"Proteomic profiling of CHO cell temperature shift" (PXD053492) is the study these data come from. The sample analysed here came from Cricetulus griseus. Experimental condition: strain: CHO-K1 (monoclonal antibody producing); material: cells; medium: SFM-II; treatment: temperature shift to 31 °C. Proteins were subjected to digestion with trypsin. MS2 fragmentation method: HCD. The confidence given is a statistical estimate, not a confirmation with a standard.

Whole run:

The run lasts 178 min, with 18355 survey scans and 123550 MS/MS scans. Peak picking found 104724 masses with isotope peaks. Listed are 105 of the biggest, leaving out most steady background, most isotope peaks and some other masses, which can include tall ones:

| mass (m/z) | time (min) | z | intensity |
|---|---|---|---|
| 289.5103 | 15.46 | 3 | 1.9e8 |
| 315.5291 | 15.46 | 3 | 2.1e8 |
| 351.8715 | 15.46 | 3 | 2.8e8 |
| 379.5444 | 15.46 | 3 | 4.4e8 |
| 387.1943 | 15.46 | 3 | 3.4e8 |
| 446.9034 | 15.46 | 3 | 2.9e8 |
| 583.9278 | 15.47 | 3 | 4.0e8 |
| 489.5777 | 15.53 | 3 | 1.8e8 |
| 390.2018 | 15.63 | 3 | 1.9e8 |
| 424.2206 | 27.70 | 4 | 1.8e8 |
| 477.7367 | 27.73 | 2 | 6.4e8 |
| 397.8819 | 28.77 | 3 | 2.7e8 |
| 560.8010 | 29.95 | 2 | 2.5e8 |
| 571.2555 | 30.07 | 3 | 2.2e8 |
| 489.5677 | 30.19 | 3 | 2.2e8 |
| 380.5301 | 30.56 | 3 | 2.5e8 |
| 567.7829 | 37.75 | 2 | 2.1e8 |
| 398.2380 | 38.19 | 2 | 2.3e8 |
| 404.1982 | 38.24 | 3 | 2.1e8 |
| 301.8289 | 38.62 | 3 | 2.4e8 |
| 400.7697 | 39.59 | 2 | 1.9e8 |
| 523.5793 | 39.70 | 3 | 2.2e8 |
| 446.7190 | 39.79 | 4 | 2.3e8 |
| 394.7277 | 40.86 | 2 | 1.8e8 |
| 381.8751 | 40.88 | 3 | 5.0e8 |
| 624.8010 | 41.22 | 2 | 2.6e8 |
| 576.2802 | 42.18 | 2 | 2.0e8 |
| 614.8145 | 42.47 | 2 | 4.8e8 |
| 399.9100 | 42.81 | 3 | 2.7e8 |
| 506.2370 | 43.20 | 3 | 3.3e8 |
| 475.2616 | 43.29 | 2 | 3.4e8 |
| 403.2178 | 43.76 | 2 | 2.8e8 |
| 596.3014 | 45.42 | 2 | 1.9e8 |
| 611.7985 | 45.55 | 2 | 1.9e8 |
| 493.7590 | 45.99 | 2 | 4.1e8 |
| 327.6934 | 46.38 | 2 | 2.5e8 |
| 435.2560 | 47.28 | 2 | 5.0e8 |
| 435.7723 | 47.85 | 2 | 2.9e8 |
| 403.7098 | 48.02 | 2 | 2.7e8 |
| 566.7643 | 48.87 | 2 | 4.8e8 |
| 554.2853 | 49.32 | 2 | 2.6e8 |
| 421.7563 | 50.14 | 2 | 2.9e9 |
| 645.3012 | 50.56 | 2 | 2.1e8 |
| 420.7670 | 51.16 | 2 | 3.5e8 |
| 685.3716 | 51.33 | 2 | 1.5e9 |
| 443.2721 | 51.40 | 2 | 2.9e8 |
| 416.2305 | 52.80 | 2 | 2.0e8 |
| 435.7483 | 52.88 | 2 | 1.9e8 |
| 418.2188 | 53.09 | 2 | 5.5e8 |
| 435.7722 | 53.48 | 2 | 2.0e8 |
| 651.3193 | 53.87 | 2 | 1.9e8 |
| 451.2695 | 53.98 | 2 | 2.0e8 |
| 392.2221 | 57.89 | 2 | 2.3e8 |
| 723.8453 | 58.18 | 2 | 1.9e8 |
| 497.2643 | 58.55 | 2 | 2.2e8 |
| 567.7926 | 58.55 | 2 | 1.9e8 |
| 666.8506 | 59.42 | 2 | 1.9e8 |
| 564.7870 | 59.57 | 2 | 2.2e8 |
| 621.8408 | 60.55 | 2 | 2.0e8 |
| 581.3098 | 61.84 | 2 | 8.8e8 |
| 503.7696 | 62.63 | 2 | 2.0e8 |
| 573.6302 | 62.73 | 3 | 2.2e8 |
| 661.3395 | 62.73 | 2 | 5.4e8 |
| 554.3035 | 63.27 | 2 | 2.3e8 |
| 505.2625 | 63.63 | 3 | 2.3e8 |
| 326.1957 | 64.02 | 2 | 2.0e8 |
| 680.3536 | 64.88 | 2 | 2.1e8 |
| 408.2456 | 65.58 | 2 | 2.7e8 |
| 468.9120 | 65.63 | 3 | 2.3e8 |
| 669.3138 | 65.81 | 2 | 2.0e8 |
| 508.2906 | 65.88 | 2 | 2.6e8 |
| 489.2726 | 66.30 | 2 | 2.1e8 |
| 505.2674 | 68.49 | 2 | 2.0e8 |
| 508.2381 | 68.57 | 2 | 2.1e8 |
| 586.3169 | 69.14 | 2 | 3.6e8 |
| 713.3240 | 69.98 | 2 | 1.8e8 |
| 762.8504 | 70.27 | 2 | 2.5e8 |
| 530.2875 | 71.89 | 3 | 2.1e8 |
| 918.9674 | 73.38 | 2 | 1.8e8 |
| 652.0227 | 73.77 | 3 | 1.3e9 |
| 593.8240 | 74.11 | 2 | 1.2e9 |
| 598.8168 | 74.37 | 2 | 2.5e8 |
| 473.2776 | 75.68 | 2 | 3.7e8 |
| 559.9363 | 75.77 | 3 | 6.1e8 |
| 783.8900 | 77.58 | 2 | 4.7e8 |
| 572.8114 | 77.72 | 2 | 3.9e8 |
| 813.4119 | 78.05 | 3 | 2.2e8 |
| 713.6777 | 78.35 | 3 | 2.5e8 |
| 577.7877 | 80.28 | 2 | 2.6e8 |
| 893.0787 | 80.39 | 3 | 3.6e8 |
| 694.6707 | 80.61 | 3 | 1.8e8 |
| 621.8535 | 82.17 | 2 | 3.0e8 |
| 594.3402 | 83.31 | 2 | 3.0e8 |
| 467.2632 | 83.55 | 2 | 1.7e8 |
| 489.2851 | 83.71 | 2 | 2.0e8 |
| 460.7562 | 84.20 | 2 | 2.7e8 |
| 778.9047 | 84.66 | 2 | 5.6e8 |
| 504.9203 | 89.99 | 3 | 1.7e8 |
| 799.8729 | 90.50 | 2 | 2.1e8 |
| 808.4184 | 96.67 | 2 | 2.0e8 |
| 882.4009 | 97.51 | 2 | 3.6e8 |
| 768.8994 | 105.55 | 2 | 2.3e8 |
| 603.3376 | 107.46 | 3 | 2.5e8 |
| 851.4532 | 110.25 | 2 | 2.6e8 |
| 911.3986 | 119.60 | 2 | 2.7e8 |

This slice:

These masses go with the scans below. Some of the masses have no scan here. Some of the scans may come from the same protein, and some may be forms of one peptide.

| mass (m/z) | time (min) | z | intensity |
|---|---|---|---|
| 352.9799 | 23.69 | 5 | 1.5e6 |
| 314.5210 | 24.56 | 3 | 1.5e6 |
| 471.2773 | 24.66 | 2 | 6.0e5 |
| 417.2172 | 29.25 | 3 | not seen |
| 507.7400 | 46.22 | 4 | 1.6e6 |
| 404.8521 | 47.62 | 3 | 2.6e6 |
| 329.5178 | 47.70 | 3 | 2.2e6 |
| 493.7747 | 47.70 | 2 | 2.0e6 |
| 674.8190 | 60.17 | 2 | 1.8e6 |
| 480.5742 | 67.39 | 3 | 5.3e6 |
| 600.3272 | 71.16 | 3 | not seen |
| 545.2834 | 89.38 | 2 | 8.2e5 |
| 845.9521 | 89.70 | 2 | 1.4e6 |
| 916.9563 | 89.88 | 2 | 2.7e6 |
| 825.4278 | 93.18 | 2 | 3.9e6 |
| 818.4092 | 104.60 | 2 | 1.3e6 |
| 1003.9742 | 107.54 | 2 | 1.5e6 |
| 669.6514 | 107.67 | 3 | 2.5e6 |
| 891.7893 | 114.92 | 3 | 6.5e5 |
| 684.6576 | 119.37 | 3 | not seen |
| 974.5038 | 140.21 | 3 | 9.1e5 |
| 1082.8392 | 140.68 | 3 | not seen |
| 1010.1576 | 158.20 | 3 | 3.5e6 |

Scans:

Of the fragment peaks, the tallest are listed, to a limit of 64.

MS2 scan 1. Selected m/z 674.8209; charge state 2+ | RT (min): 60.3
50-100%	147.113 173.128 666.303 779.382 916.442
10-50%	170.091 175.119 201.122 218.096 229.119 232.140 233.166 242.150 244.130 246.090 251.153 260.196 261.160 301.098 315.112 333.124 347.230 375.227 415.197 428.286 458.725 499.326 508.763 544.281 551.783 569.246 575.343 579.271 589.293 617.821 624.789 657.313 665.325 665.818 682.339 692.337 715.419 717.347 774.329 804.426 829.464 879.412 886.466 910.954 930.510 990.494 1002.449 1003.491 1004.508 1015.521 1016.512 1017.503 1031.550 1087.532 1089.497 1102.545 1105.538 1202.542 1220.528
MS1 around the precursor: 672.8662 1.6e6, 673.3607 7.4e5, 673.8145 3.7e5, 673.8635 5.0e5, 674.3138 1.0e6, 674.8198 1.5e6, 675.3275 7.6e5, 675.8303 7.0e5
Shortlist:
- KDDWNDIDSIK 95%
Fragment ions: y1 147.11 | y2 260.20 | y3 347.23 | y5 575.34 | y8 990.49 | y10 1220.53 | b2 244.13 | b10 1202.54 | precursor-H2O(2+) 665.82 | precursor-NH3(2+) 666.30
Probable co-eluting peptide: NMSVHLSPC(+57.02)FR/2 at m/z 674.32, with y1 175.12 | b2 246.09 | b3 333.12 | y4 579.27 | b6 682.34 | y8 1015.52 | y9 1102.55

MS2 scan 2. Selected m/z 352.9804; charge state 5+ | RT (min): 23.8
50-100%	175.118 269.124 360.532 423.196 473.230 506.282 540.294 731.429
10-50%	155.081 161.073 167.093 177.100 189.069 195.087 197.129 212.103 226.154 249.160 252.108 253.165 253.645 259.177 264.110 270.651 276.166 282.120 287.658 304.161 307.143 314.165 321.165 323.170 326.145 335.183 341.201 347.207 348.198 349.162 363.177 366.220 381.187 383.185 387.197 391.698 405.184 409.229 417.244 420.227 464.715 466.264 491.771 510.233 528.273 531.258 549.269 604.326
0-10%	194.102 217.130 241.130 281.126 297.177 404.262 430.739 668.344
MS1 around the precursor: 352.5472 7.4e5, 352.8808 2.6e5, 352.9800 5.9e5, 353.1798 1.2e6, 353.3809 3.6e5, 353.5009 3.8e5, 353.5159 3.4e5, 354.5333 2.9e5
Shortlist:
- PGGGPGMGAPGGHPKPPHR 99%
Fragment ions: y1 175.12 | y3 409.23 | y4 506.28 | y4(2+) 253.65 | y6 731.43 | y6(2+) 366.22 | y9(2+) 491.77 | y10(2+) 540.29 | y10(3+) 360.53 | y12(2+) 604.33 | b2 155.08 | b3 212.10 | b4 269.12 | b6 423.20 | b6-H2O 405.18 | a4 241.13 | internal GM-CO 161.07 | internal GH-CO 167.09 | internal GM 189.07 | internal GH 195.09 | internal PK 226.15 | internal GGH 252.11 | internal PGGH 349.16

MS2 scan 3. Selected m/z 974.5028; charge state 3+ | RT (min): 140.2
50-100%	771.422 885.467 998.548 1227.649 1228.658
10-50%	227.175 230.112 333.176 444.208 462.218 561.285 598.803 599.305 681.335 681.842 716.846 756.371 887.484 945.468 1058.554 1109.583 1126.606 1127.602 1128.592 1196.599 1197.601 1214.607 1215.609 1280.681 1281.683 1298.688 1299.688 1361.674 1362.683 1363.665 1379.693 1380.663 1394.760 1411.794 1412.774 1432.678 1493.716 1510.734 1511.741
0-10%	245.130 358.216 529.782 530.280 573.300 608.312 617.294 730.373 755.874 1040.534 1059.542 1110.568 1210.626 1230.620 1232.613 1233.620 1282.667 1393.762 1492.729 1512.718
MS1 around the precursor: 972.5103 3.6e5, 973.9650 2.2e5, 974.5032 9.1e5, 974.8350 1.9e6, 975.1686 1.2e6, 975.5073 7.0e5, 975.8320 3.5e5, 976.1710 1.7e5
Shortlist:
- LLMSDGLNTLSSFMLATQLNPLVEGEK 99%
Fragment ions: y3 333.18 | y4 462.22 | y5 561.29 | y7 771.42 | y8 885.47 | y9 998.55 | y10 1126.61 | y11 1227.65 | y12 1298.69 | y13 1411.79 | b2 227.18 | b3 358.22 | b6 617.29 | b7 730.37 | b9 945.47 | b10 1058.55 | b12 1232.61 | b13 1379.69 | b14 1510.73 | y4-H2O 444.21 | y10-NH3 1109.58 | y11-NH3 1210.63 | y12-H2O 1280.68 | y12-NH3 1281.68 | y13-H2O 1393.76 | y13-NH3 1394.76 | y23-NH3(2+) 1230.62 | b10-H2O 1040.53 | b12-H2O 1214.61 | b13-H2O 1361.67 | b14-H2O 1492.73 | b14-NH3 1493.72 | internal TQ 230.11 | internal LM 245.13 | y10 13C 1127.60 | b12-H2O 13C 1215.61 | y11 13C 1228.66 | b12 13C 1233.62 | y12 13C 1299.69 | b13-H2O 13C 1362.68 | b14 13C 1511.74

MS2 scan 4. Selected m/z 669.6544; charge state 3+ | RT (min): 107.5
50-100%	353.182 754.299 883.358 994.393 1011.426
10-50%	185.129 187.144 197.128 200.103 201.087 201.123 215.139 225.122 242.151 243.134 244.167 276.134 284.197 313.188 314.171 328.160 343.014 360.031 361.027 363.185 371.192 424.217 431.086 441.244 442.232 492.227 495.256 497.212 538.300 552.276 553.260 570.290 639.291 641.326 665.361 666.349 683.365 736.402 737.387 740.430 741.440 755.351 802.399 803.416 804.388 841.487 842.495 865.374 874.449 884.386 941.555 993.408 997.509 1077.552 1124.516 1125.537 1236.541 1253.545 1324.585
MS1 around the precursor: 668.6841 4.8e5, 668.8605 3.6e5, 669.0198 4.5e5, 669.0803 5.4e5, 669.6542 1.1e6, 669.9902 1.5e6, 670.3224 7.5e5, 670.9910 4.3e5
Shortlist:
- ELQAQIAELQEDFESEK 99%
Fragment ions: y3 363.19 | y4 492.23 | y5 639.29 | y7 883.36 | y8 1011.43 | y9 1124.52 | y10 1253.55 | y11 1324.59 | b2 243.13 | b3 371.19 | b4 442.23 | b5 570.29 | b6 683.37 | y8-H2O 993.41 | y8-NH3 994.39 | y8-H2O(2+) 497.21 | y10-NH3 1236.54 | b2-H2O 225.12 | b3-H2O 353.18 | b4-H2O 424.22 | b5-H2O 552.28 | b5-NH3 553.26 | b6-H2O 665.36 | b6-NH3 666.35 | b7-H2O 736.40 | b7-NH3 737.39 | a2 215.14 | internal IA 185.13 | internal QA 200.10 | internal AE 201.09 | internal LQ 242.15 | internal LQA 313.19 | internal IAE 314.17 | internal QAQ 328.16 | internal LQAQ 441.24

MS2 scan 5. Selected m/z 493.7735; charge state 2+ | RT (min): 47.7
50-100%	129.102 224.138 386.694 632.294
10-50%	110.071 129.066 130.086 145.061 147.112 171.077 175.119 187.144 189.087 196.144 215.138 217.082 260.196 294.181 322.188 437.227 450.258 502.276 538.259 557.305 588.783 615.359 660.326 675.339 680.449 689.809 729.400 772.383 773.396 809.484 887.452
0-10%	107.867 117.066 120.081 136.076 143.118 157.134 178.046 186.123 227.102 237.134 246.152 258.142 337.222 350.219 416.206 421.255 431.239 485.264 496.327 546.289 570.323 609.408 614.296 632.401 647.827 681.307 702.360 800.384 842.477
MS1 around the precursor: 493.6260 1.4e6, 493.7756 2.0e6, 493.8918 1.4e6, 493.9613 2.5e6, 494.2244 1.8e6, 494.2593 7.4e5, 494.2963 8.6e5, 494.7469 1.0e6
Shortlist:
- SGLNIAHFK 99%
Fragment ions: y1 147.11 | y2 294.18 | y3 431.24 | y4 502.28 | y5 615.36 | y6 729.40 | y7 842.48 | y8(2+) 450.26 | b2 145.06 | b3 258.14 | b5 485.26 | y1-H2O 129.10 | y1-NH3 130.09 | a2 117.07 | internal IAH 322.19 | Imm-H 110.07 | Imm-F 120.08

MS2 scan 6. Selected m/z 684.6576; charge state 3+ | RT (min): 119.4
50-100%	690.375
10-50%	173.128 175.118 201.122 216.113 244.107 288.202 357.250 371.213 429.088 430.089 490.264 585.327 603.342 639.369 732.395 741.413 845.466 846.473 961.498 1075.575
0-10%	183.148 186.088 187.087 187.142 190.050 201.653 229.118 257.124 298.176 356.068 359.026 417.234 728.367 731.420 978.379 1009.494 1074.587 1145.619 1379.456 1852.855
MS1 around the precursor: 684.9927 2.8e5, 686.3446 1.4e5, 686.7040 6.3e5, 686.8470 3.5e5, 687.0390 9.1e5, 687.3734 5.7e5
Shortlist:
- GWFDSEGQALDGVSISDLR 99%
Fragment ions: y1 175.12 | y2 288.20 | y4 490.26 | y5 603.34 | y6 690.38 | y8 846.47 | y9 961.50 | y10 1074.59 | y11 1145.62 | b2 244.11 | b9 978.38 | y5-H2O 585.33 | a2 216.11 | internal SI-CO 173.13 | internal GQ 186.09 | internal SI 201.12 | internal LD 229.12 | internal GQA 257.12

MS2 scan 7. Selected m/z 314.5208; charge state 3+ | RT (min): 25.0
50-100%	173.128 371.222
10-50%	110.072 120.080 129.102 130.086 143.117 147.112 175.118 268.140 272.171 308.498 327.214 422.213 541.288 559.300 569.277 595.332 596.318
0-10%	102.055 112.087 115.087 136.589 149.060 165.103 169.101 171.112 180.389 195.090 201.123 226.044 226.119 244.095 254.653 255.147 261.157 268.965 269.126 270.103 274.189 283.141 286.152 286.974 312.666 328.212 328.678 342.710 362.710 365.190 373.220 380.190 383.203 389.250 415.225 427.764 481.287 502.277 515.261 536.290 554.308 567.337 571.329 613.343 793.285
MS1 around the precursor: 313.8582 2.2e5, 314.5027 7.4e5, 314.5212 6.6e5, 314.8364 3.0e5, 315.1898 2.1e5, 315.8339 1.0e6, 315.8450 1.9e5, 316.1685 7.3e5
Shortlist:
- SLGLRPGNK 99%
Fragment ions: y1 147.11 | y2 261.16 | y4 415.23 | y5 571.33 | y6(2+) 342.71 | y8(2+) 427.76 | b2 201.12 | y1-H2O 129.10 | y1-NH3 130.09 | y5-NH3 554.31 | y7-NH3(2+) 362.71 | a2 173.13 | internal PGN 269.13 | internal GLR 327.21 | Imm-R-NH3 112.09

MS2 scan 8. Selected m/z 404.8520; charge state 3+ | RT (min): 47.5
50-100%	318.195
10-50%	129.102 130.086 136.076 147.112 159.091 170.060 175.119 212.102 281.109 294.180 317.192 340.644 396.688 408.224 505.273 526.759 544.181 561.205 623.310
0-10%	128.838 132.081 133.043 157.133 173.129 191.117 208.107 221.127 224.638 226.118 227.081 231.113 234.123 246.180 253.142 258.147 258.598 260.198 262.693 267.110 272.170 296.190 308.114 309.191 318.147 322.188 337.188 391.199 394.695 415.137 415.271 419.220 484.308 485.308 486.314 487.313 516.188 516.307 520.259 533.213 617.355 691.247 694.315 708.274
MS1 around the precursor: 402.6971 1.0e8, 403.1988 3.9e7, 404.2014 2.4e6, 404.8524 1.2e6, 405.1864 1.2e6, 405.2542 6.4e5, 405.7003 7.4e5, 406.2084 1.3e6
Shortlist:
- C(+57.02)DREFPNFK 99%
Fragment ions: y1 147.11 | y2 294.18 | y3 408.22 | y4 505.27 | y4(2+) 253.14 | y6(2+) 391.20 | y8(2+) 526.76 | b4 561.21 | b4(2+) 281.11 | b5 708.27 | y1-H2O 129.10 | y1-NH3 130.09 | b3-NH3 415.14 | b4-NH3 544.18 | b5-NH3 691.25 | a1 133.04 | a4 533.21

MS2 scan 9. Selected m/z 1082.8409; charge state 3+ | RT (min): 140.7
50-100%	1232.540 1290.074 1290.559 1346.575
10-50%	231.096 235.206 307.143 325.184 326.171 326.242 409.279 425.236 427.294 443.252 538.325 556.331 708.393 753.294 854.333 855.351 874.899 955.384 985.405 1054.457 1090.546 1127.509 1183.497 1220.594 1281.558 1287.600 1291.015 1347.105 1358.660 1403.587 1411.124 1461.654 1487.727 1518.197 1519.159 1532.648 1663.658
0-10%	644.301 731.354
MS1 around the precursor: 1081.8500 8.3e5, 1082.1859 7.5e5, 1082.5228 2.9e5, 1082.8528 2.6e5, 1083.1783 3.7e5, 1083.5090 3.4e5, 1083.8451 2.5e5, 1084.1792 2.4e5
Shortlist: no confident match

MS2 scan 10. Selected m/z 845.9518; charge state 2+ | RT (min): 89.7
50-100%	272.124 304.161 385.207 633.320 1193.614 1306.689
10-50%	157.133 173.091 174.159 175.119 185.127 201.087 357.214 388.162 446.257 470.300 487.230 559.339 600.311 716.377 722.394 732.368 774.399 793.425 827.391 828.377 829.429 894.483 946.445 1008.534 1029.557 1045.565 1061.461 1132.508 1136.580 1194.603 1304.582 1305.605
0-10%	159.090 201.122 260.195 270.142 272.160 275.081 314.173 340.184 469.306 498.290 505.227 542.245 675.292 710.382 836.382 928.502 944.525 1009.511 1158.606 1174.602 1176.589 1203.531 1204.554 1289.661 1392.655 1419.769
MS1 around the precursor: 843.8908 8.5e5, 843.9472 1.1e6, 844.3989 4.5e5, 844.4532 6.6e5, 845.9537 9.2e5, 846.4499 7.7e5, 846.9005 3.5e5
Shortlist:
- AEAILGQNTAYLGELK 99%
Fragment ions: y2 260.20 | y4 446.26 | y5 559.34 | y6 722.39 | y7 793.43 | y8 894.48 | y9 1008.53 | y10 1136.58 | y11 1193.61 | y12 1306.69 | y13 1419.77 | y13(2+) 710.38 | b2 201.09 | b3 272.12 | b4 385.21 | b5 498.29 | y11-NH3 1176.59 | y12-NH3 1289.66 | a2 173.09 | internal AI-CO 157.13 | internal AI 185.13

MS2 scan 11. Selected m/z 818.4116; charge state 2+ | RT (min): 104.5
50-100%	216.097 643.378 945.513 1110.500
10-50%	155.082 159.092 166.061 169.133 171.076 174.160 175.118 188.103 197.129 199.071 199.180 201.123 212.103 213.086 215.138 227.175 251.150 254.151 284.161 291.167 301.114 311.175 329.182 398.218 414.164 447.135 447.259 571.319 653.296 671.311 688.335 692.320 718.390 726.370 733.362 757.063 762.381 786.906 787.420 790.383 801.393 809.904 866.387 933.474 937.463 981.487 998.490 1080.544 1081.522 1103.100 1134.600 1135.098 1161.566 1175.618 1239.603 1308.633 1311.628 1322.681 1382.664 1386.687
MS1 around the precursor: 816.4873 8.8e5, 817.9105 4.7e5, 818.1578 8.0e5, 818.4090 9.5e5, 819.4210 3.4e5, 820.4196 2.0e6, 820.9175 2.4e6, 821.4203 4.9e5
Shortlist:
- LLEEAFSQFGPIER 85%
Fragment ions: y1 175.12 | y5 571.32 | y6 718.39 | y8 933.47 | y9 1080.54 | b2 227.18 | a2 199.18 | precursor-NH3(2+) 809.90

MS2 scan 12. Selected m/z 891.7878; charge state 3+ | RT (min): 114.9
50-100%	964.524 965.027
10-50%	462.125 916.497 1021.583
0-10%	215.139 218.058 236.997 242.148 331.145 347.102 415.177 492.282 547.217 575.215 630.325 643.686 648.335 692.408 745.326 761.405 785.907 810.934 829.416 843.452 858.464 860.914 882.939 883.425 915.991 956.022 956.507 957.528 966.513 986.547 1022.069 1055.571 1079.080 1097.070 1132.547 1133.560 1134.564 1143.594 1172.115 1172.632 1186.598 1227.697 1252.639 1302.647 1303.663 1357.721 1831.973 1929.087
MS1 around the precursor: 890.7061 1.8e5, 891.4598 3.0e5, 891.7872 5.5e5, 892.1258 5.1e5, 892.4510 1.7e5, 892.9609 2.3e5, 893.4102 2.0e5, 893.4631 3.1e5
Shortlist:
- AVC(+57.02)GEDLPPLTYEQ(+0.98)LKDLNLLDR 50%
Fragment ions: y7 858.46 | y8 986.55 | y11 1357.72 | y15 1831.97 | y15(2+) 916.50 | y16(2+) 965.03 | y18(2+) 1079.08 | y19(2+) 1143.59 | y20(2+) 1172.12 | b3 331.15 | b7 745.33 | y16-H2O(2+) 956.02 | y16-NH3(2+) 956.51 | internal LT 215.14 | internal C(+57.02)G 218.06 | internal C(+57.02)GE 347.10

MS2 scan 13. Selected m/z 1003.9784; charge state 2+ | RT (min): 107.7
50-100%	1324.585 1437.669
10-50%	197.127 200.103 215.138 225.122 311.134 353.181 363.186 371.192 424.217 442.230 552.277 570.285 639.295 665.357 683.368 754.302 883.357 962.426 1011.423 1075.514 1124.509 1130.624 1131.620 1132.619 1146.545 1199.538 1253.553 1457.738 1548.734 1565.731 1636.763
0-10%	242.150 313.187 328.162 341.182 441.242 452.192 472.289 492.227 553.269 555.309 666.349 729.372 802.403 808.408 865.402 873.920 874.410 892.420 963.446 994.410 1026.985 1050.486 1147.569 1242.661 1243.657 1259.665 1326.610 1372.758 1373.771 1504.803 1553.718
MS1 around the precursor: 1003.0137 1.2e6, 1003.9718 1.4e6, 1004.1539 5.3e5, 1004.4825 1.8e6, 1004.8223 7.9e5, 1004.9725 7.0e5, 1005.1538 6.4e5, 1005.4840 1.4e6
The same neutral mass as scan 4, at another charge and at about the same time. Recurring here: scan 4's y3, y4, y5, y7, y8, y9, y10 and y11.
Shortlist:
- ELQAQIAELQEDFESEK 99%
Fragment ions: y3 363.19 | y4 492.23 | y5 639.30 | y7 883.36 | y8 1011.42 | y9 1124.51 | y10 1253.55 | y11 1324.59 | y12 1437.67 | y13 1565.73 | y14 1636.76 | b3 371.19 | b4 442.23 | b5 570.29 | b6 683.37 | y15-H2O(2+) 873.92 | y15-NH3(2+) 874.41 | b2-H2O 225.12 | b3-H2O 353.18 | b4-H2O 424.22 | b5-H2O 552.28 | b6-H2O 665.36 | b6-NH3 666.35 | a2 215.14 | internal QA 200.10 | internal LQ 242.15 | internal LQA 313.19 | internal QAQ 328.16 | internal LQAQ 441.24

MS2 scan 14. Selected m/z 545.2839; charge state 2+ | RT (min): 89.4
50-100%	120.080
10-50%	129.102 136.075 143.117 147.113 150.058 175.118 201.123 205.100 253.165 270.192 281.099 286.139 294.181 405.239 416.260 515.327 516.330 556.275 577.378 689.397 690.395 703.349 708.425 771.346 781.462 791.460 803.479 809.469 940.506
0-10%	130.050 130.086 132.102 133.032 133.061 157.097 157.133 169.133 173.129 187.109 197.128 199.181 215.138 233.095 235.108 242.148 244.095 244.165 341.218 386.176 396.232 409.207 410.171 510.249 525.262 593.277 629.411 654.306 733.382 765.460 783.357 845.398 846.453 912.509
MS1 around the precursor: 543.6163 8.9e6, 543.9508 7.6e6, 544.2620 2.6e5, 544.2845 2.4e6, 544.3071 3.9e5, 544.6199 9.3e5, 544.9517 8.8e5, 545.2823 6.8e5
Shortlist:
- LRPPIMTMM 99%
Fragment ions: y1 150.06 | y2 281.10 | b2 270.19 | b5 577.38 | b6 708.43 | b7 809.47 | b7(2+) 405.24 | b8 940.51 | b2-NH3 253.17 | b7-H2O 791.46 | b7-H2O(2+) 396.23 | a8 912.51

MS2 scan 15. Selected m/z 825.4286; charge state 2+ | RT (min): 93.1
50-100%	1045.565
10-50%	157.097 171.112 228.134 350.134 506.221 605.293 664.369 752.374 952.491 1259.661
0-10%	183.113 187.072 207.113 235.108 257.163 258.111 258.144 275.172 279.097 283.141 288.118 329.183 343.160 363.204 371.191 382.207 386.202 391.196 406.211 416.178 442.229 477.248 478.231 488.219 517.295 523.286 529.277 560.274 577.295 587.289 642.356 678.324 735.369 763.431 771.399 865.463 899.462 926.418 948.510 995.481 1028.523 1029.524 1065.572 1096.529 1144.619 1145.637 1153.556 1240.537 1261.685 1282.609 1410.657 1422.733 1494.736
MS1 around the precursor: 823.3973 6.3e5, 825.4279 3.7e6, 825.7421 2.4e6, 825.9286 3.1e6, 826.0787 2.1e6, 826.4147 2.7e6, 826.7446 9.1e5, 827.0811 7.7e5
Shortlist:
- GVAYDVPNAVFLEQK 99%
Fragment ions: y2 275.17 | y4 517.30 | y5 664.37 | y6 763.43 | y8 948.51 | y9 1045.57 | y9(2+) 523.29 | y10 1144.62 | y11 1259.66 | y12 1422.73 | b2 157.10 | b3 228.13 | b4 391.20 | b5 506.22 | b6 605.29 | y2-NH3 258.14 | y3-H2O 386.20 | y9-NH3 1028.52 | b5-H2O 488.22 | b6-H2O 587.29 | a4 363.20 | a5 478.23 | a6 577.30 | internal AY-CO 207.11 | internal AY 235.11 | internal YD 279.10 | internal PNA 283.14 | internal AYD 350.13 | internal LEQ 371.19 | internal VPNA 382.21 | internal PNAVF 529.28 | internal PNAVFL 642.36 | y9-NH3 13C 1029.52
Probable co-eluting peptide: AVTGYKDPYTGEQISLFQAMQK/3 at m/z 825.74, with b2 171.11 | b4 329.18 | y3 406.21 | y4 477.25 | b7 735.37 | y6 752.37 | y7 865.46 | y8 952.49 | b9 995.48 | y9 1065.57 | b10 1096.53 | b11 1153.56 | b13 1410.66

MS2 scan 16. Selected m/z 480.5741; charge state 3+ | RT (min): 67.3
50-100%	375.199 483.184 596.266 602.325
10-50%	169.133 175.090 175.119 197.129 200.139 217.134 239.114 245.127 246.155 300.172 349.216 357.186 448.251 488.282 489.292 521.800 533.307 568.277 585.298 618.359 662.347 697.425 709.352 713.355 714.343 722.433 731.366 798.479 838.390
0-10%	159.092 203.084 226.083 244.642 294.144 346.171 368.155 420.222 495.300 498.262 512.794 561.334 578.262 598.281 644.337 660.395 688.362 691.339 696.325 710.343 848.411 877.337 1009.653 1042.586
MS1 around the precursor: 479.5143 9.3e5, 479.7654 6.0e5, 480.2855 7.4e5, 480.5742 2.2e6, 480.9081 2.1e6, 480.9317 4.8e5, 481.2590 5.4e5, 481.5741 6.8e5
Shortlist:
- THEDILENLEAR 99%
Fragment ions: y1 175.12 | y2 246.16 | y3 375.20 | y4 488.28 | y4(2+) 244.64 | y5 602.33 | y6 731.37 | b2 239.11 | b3 368.16 | b4 483.18 | b5 596.27 | b6 709.35 | b7 838.39 | y3-H2O 357.19 | y5-NH3 585.30 | y6-H2O 713.36 | y6-NH3 714.34 | b5-H2O 578.26 | b6-H2O 691.34 | b6-H2O(2+) 346.17

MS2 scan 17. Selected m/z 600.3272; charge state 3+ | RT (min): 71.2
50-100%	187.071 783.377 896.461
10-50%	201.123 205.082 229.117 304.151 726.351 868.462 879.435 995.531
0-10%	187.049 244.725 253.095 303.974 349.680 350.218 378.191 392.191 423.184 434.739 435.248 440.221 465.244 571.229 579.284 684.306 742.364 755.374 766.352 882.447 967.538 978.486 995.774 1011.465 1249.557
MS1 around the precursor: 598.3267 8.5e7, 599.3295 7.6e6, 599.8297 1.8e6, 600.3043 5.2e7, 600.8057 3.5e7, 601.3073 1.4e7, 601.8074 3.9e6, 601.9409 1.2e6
Shortlist: unassigned

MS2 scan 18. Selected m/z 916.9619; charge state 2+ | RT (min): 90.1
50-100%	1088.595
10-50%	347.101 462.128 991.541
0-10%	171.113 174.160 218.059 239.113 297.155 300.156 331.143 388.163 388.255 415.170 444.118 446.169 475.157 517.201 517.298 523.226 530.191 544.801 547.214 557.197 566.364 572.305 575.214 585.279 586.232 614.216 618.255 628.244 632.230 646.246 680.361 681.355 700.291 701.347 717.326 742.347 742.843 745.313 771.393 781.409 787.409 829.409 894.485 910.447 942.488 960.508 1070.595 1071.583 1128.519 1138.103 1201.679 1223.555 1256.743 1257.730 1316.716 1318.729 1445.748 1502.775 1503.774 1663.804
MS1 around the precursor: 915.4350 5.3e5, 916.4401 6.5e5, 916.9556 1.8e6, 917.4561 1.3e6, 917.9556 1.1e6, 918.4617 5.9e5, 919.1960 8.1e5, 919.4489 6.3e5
Shortlist:
- AVC(+57.02)GEDLPPLTYEQLK 90%
Fragment ions: y3 388.26 | y4 517.30 | y5 680.36 | y6 781.41 | y7 894.49 | y8 991.54 | y9 1088.60 | y9(2+) 544.80 | y10 1201.68 | y11 1316.72 | y12 1445.75 | y13 1502.78 | b2 171.11 | b3 331.14 | b4 388.16 | b5 517.20 | b6 632.23 | b7 745.31 | y9-H2O 1070.60 | y9-NH3 1071.58 | b6-H2O 614.22 | a7 717.33 | internal C(+57.02)G 218.06 | internal C(+57.02)GE 347.10 | internal VC(+57.02)GE 446.17 | internal C(+57.02)GED 462.13 | internal PPLTY 572.31 | internal PPLTYE 701.35 | y13 13C 1503.77

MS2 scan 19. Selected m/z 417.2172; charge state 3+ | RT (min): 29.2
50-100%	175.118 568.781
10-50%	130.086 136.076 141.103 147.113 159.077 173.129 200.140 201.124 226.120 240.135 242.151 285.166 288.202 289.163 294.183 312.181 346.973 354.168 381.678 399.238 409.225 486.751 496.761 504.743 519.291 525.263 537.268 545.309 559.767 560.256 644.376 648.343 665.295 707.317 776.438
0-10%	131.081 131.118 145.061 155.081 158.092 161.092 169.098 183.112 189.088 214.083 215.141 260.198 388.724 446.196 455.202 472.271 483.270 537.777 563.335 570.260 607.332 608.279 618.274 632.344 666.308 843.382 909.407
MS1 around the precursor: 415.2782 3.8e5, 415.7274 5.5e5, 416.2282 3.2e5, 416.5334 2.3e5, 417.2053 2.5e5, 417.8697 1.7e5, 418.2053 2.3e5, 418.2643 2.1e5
Shortlist:
- ISGSEKEPQFK 99%
Fragment ions: y1 147.11 | y2 294.18 | y4 519.29 | y5 648.34 | y6 776.44 | y6(2+) 388.72 | y8(2+) 496.76 | y9(2+) 525.26 | y10(2+) 568.78 | b2 201.12 | y1-NH3 130.09 | y10-H2O(2+) 559.77 | b2-H2O 183.11 | b3-H2O 240.14 | a2 173.13

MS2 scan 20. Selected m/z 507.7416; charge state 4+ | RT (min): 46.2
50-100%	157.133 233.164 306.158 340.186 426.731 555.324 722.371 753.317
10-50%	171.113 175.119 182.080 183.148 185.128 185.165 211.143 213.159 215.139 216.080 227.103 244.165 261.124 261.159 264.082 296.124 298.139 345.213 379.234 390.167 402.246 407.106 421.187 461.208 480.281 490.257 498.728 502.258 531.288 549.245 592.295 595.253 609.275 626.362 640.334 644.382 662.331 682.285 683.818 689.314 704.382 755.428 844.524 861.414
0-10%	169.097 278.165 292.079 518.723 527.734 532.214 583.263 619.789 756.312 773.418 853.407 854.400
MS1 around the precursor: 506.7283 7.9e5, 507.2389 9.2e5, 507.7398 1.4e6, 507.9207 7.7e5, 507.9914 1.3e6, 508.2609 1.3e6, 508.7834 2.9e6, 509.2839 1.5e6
Shortlist:
- ALEDETKNHEAQIQDMR 99%
Fragment ions: y1 175.12 | y2 306.16 | y3 421.19 | y4 549.25 | y5 662.33 | y7 861.41 | b2 185.13 | b11(2+) 619.79 | b12(2+) 683.82 | y4-NH3 532.21 | a2 157.13

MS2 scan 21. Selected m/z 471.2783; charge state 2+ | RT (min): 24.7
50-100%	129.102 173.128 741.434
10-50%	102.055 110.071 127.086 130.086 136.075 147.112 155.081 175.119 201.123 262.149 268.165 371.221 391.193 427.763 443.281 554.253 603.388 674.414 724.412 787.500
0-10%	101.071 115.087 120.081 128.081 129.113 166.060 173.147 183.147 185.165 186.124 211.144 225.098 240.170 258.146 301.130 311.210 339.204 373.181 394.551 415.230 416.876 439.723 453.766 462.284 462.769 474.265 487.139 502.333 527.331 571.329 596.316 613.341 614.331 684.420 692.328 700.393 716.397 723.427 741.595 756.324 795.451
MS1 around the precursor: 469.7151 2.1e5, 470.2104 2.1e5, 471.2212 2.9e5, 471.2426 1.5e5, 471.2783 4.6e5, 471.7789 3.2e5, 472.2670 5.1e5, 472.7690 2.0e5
Same neutral mass as scan 7, in a different charge state and at about the same time. Recurring here: scan 7's b2, y1, y4, y5 and y8(2+).
Shortlist:
- SLGLRPGNK 99%
Fragment ions: y1 147.11 | y4 415.23 | y5 571.33 | y6 684.42 | y7 741.43 | y7(2+) 371.22 | y8(2+) 427.76 | b2 201.12 | b3 258.15 | b5 527.33 | b8 795.45 | y1-H2O 129.10 | y1-NH3 130.09 | y7-NH3 724.41 | a2 173.13 | precursor-NH3(2+) 462.77 | Imm-R 129.11
Probable co-eluting peptide: GPLATGGIKK/2 at m/z 471.29, with b2 155.08 | b3 268.17 | b4 339.20 | y5 502.33 | y8 787.50

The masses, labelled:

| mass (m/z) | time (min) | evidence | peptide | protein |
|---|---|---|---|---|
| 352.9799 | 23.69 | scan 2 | PGGGPGMGAPGGHPKPPHR | Sfpq |
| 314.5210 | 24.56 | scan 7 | SLGLRPGNK | EEF1E1 |
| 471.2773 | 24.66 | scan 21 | SLGLRPGNK | EEF1E1 |
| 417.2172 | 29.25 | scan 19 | ISGSEKEPQFK | Vacuolar fusion protein CCZ1 homolog isoform X1 (A0A9J7FVR3) |
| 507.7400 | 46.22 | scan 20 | ALEDETKNHEAQIQDMR | Myh10 |
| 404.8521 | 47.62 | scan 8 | C(+57.02)DREFPNFK | Rpa1 |
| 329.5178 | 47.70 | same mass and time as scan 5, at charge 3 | SGLNIAHFK | Lanosterol 14-alpha demethylase (G3GXG4) |
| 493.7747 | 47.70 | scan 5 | SGLNIAHFK | Lanosterol 14-alpha demethylase (G3GXG4) |
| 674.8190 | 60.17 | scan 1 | KDDWNDIDSIK | Galnt2 |
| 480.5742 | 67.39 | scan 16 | THEDILENLEAR | Mpst |
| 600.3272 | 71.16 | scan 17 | no label | - |
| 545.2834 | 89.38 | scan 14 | LRPPIMTMM | Lanosterol 14-alpha demethylase (G3GXG4) |
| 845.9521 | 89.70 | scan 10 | AEAILGQNTAYLGELK | Rpa1 |
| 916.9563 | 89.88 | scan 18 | AVC(+57.02)GEDLPPLTYEQLK | Lanosterol 14-alpha demethylase (G3GXG4) |
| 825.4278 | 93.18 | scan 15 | GVAYDVPNAVFLEQK | Lanosterol 14-alpha demethylase (G3GXG4) |
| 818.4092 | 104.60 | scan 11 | LLEEAFSQFGPIER | Sfpq |
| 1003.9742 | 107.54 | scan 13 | ELQAQIAELQEDFESEK | Myh10 |
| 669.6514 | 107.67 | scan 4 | ELQAQIAELQEDFESEK | Myh10 |
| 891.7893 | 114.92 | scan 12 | AVC(+57.02)GEDLPPLTYEQ(+0.98)LKDLNLLDR (only a guess) | Lanosterol 14-alpha demethylase (G3GXG4), if the peptide is right |
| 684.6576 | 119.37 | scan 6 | GWFDSEGQALDGVSISDLR | Rpa1 |
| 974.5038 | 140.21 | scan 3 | LLMSDGLNTLSSFMLATQLNPLVEGEK | Rpa1 |
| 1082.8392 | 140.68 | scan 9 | no label | - |
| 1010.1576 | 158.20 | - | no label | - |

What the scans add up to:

- Scans 2 and 11: 2 peptides of Splicing factor proline/glutamine rich (polypyrimidine tract binding protein associated) (Sfpq, A0A8C2LX33). These scans cover residues 214-232 and 382-395 of its 703 residues.
- Scans 3, 6, 8 and 10: 4 peptides of Replication protein A subunit (Rpa1, A0A8C2LNG9). These scans cover residues 44-70, 418-436, 508-516 and 541-556 of its 619 residues.
- Scans 4, 13 and 20: 2 peptides of Myosin-10 (Myh10, A0A8C2MKB2). These scans cover residues 1141-1157 and 1208-1224 of its 2002 residues.
- Scans 5, 14, 15 and 18: 4 peptides of Lanosterol 14-alpha demethylase (LOC100762189, G3GXG4). These scans cover residues 142-156, 161-169, 343-358 and 373-381 of its 503 residues. Scan 12 may belong here too.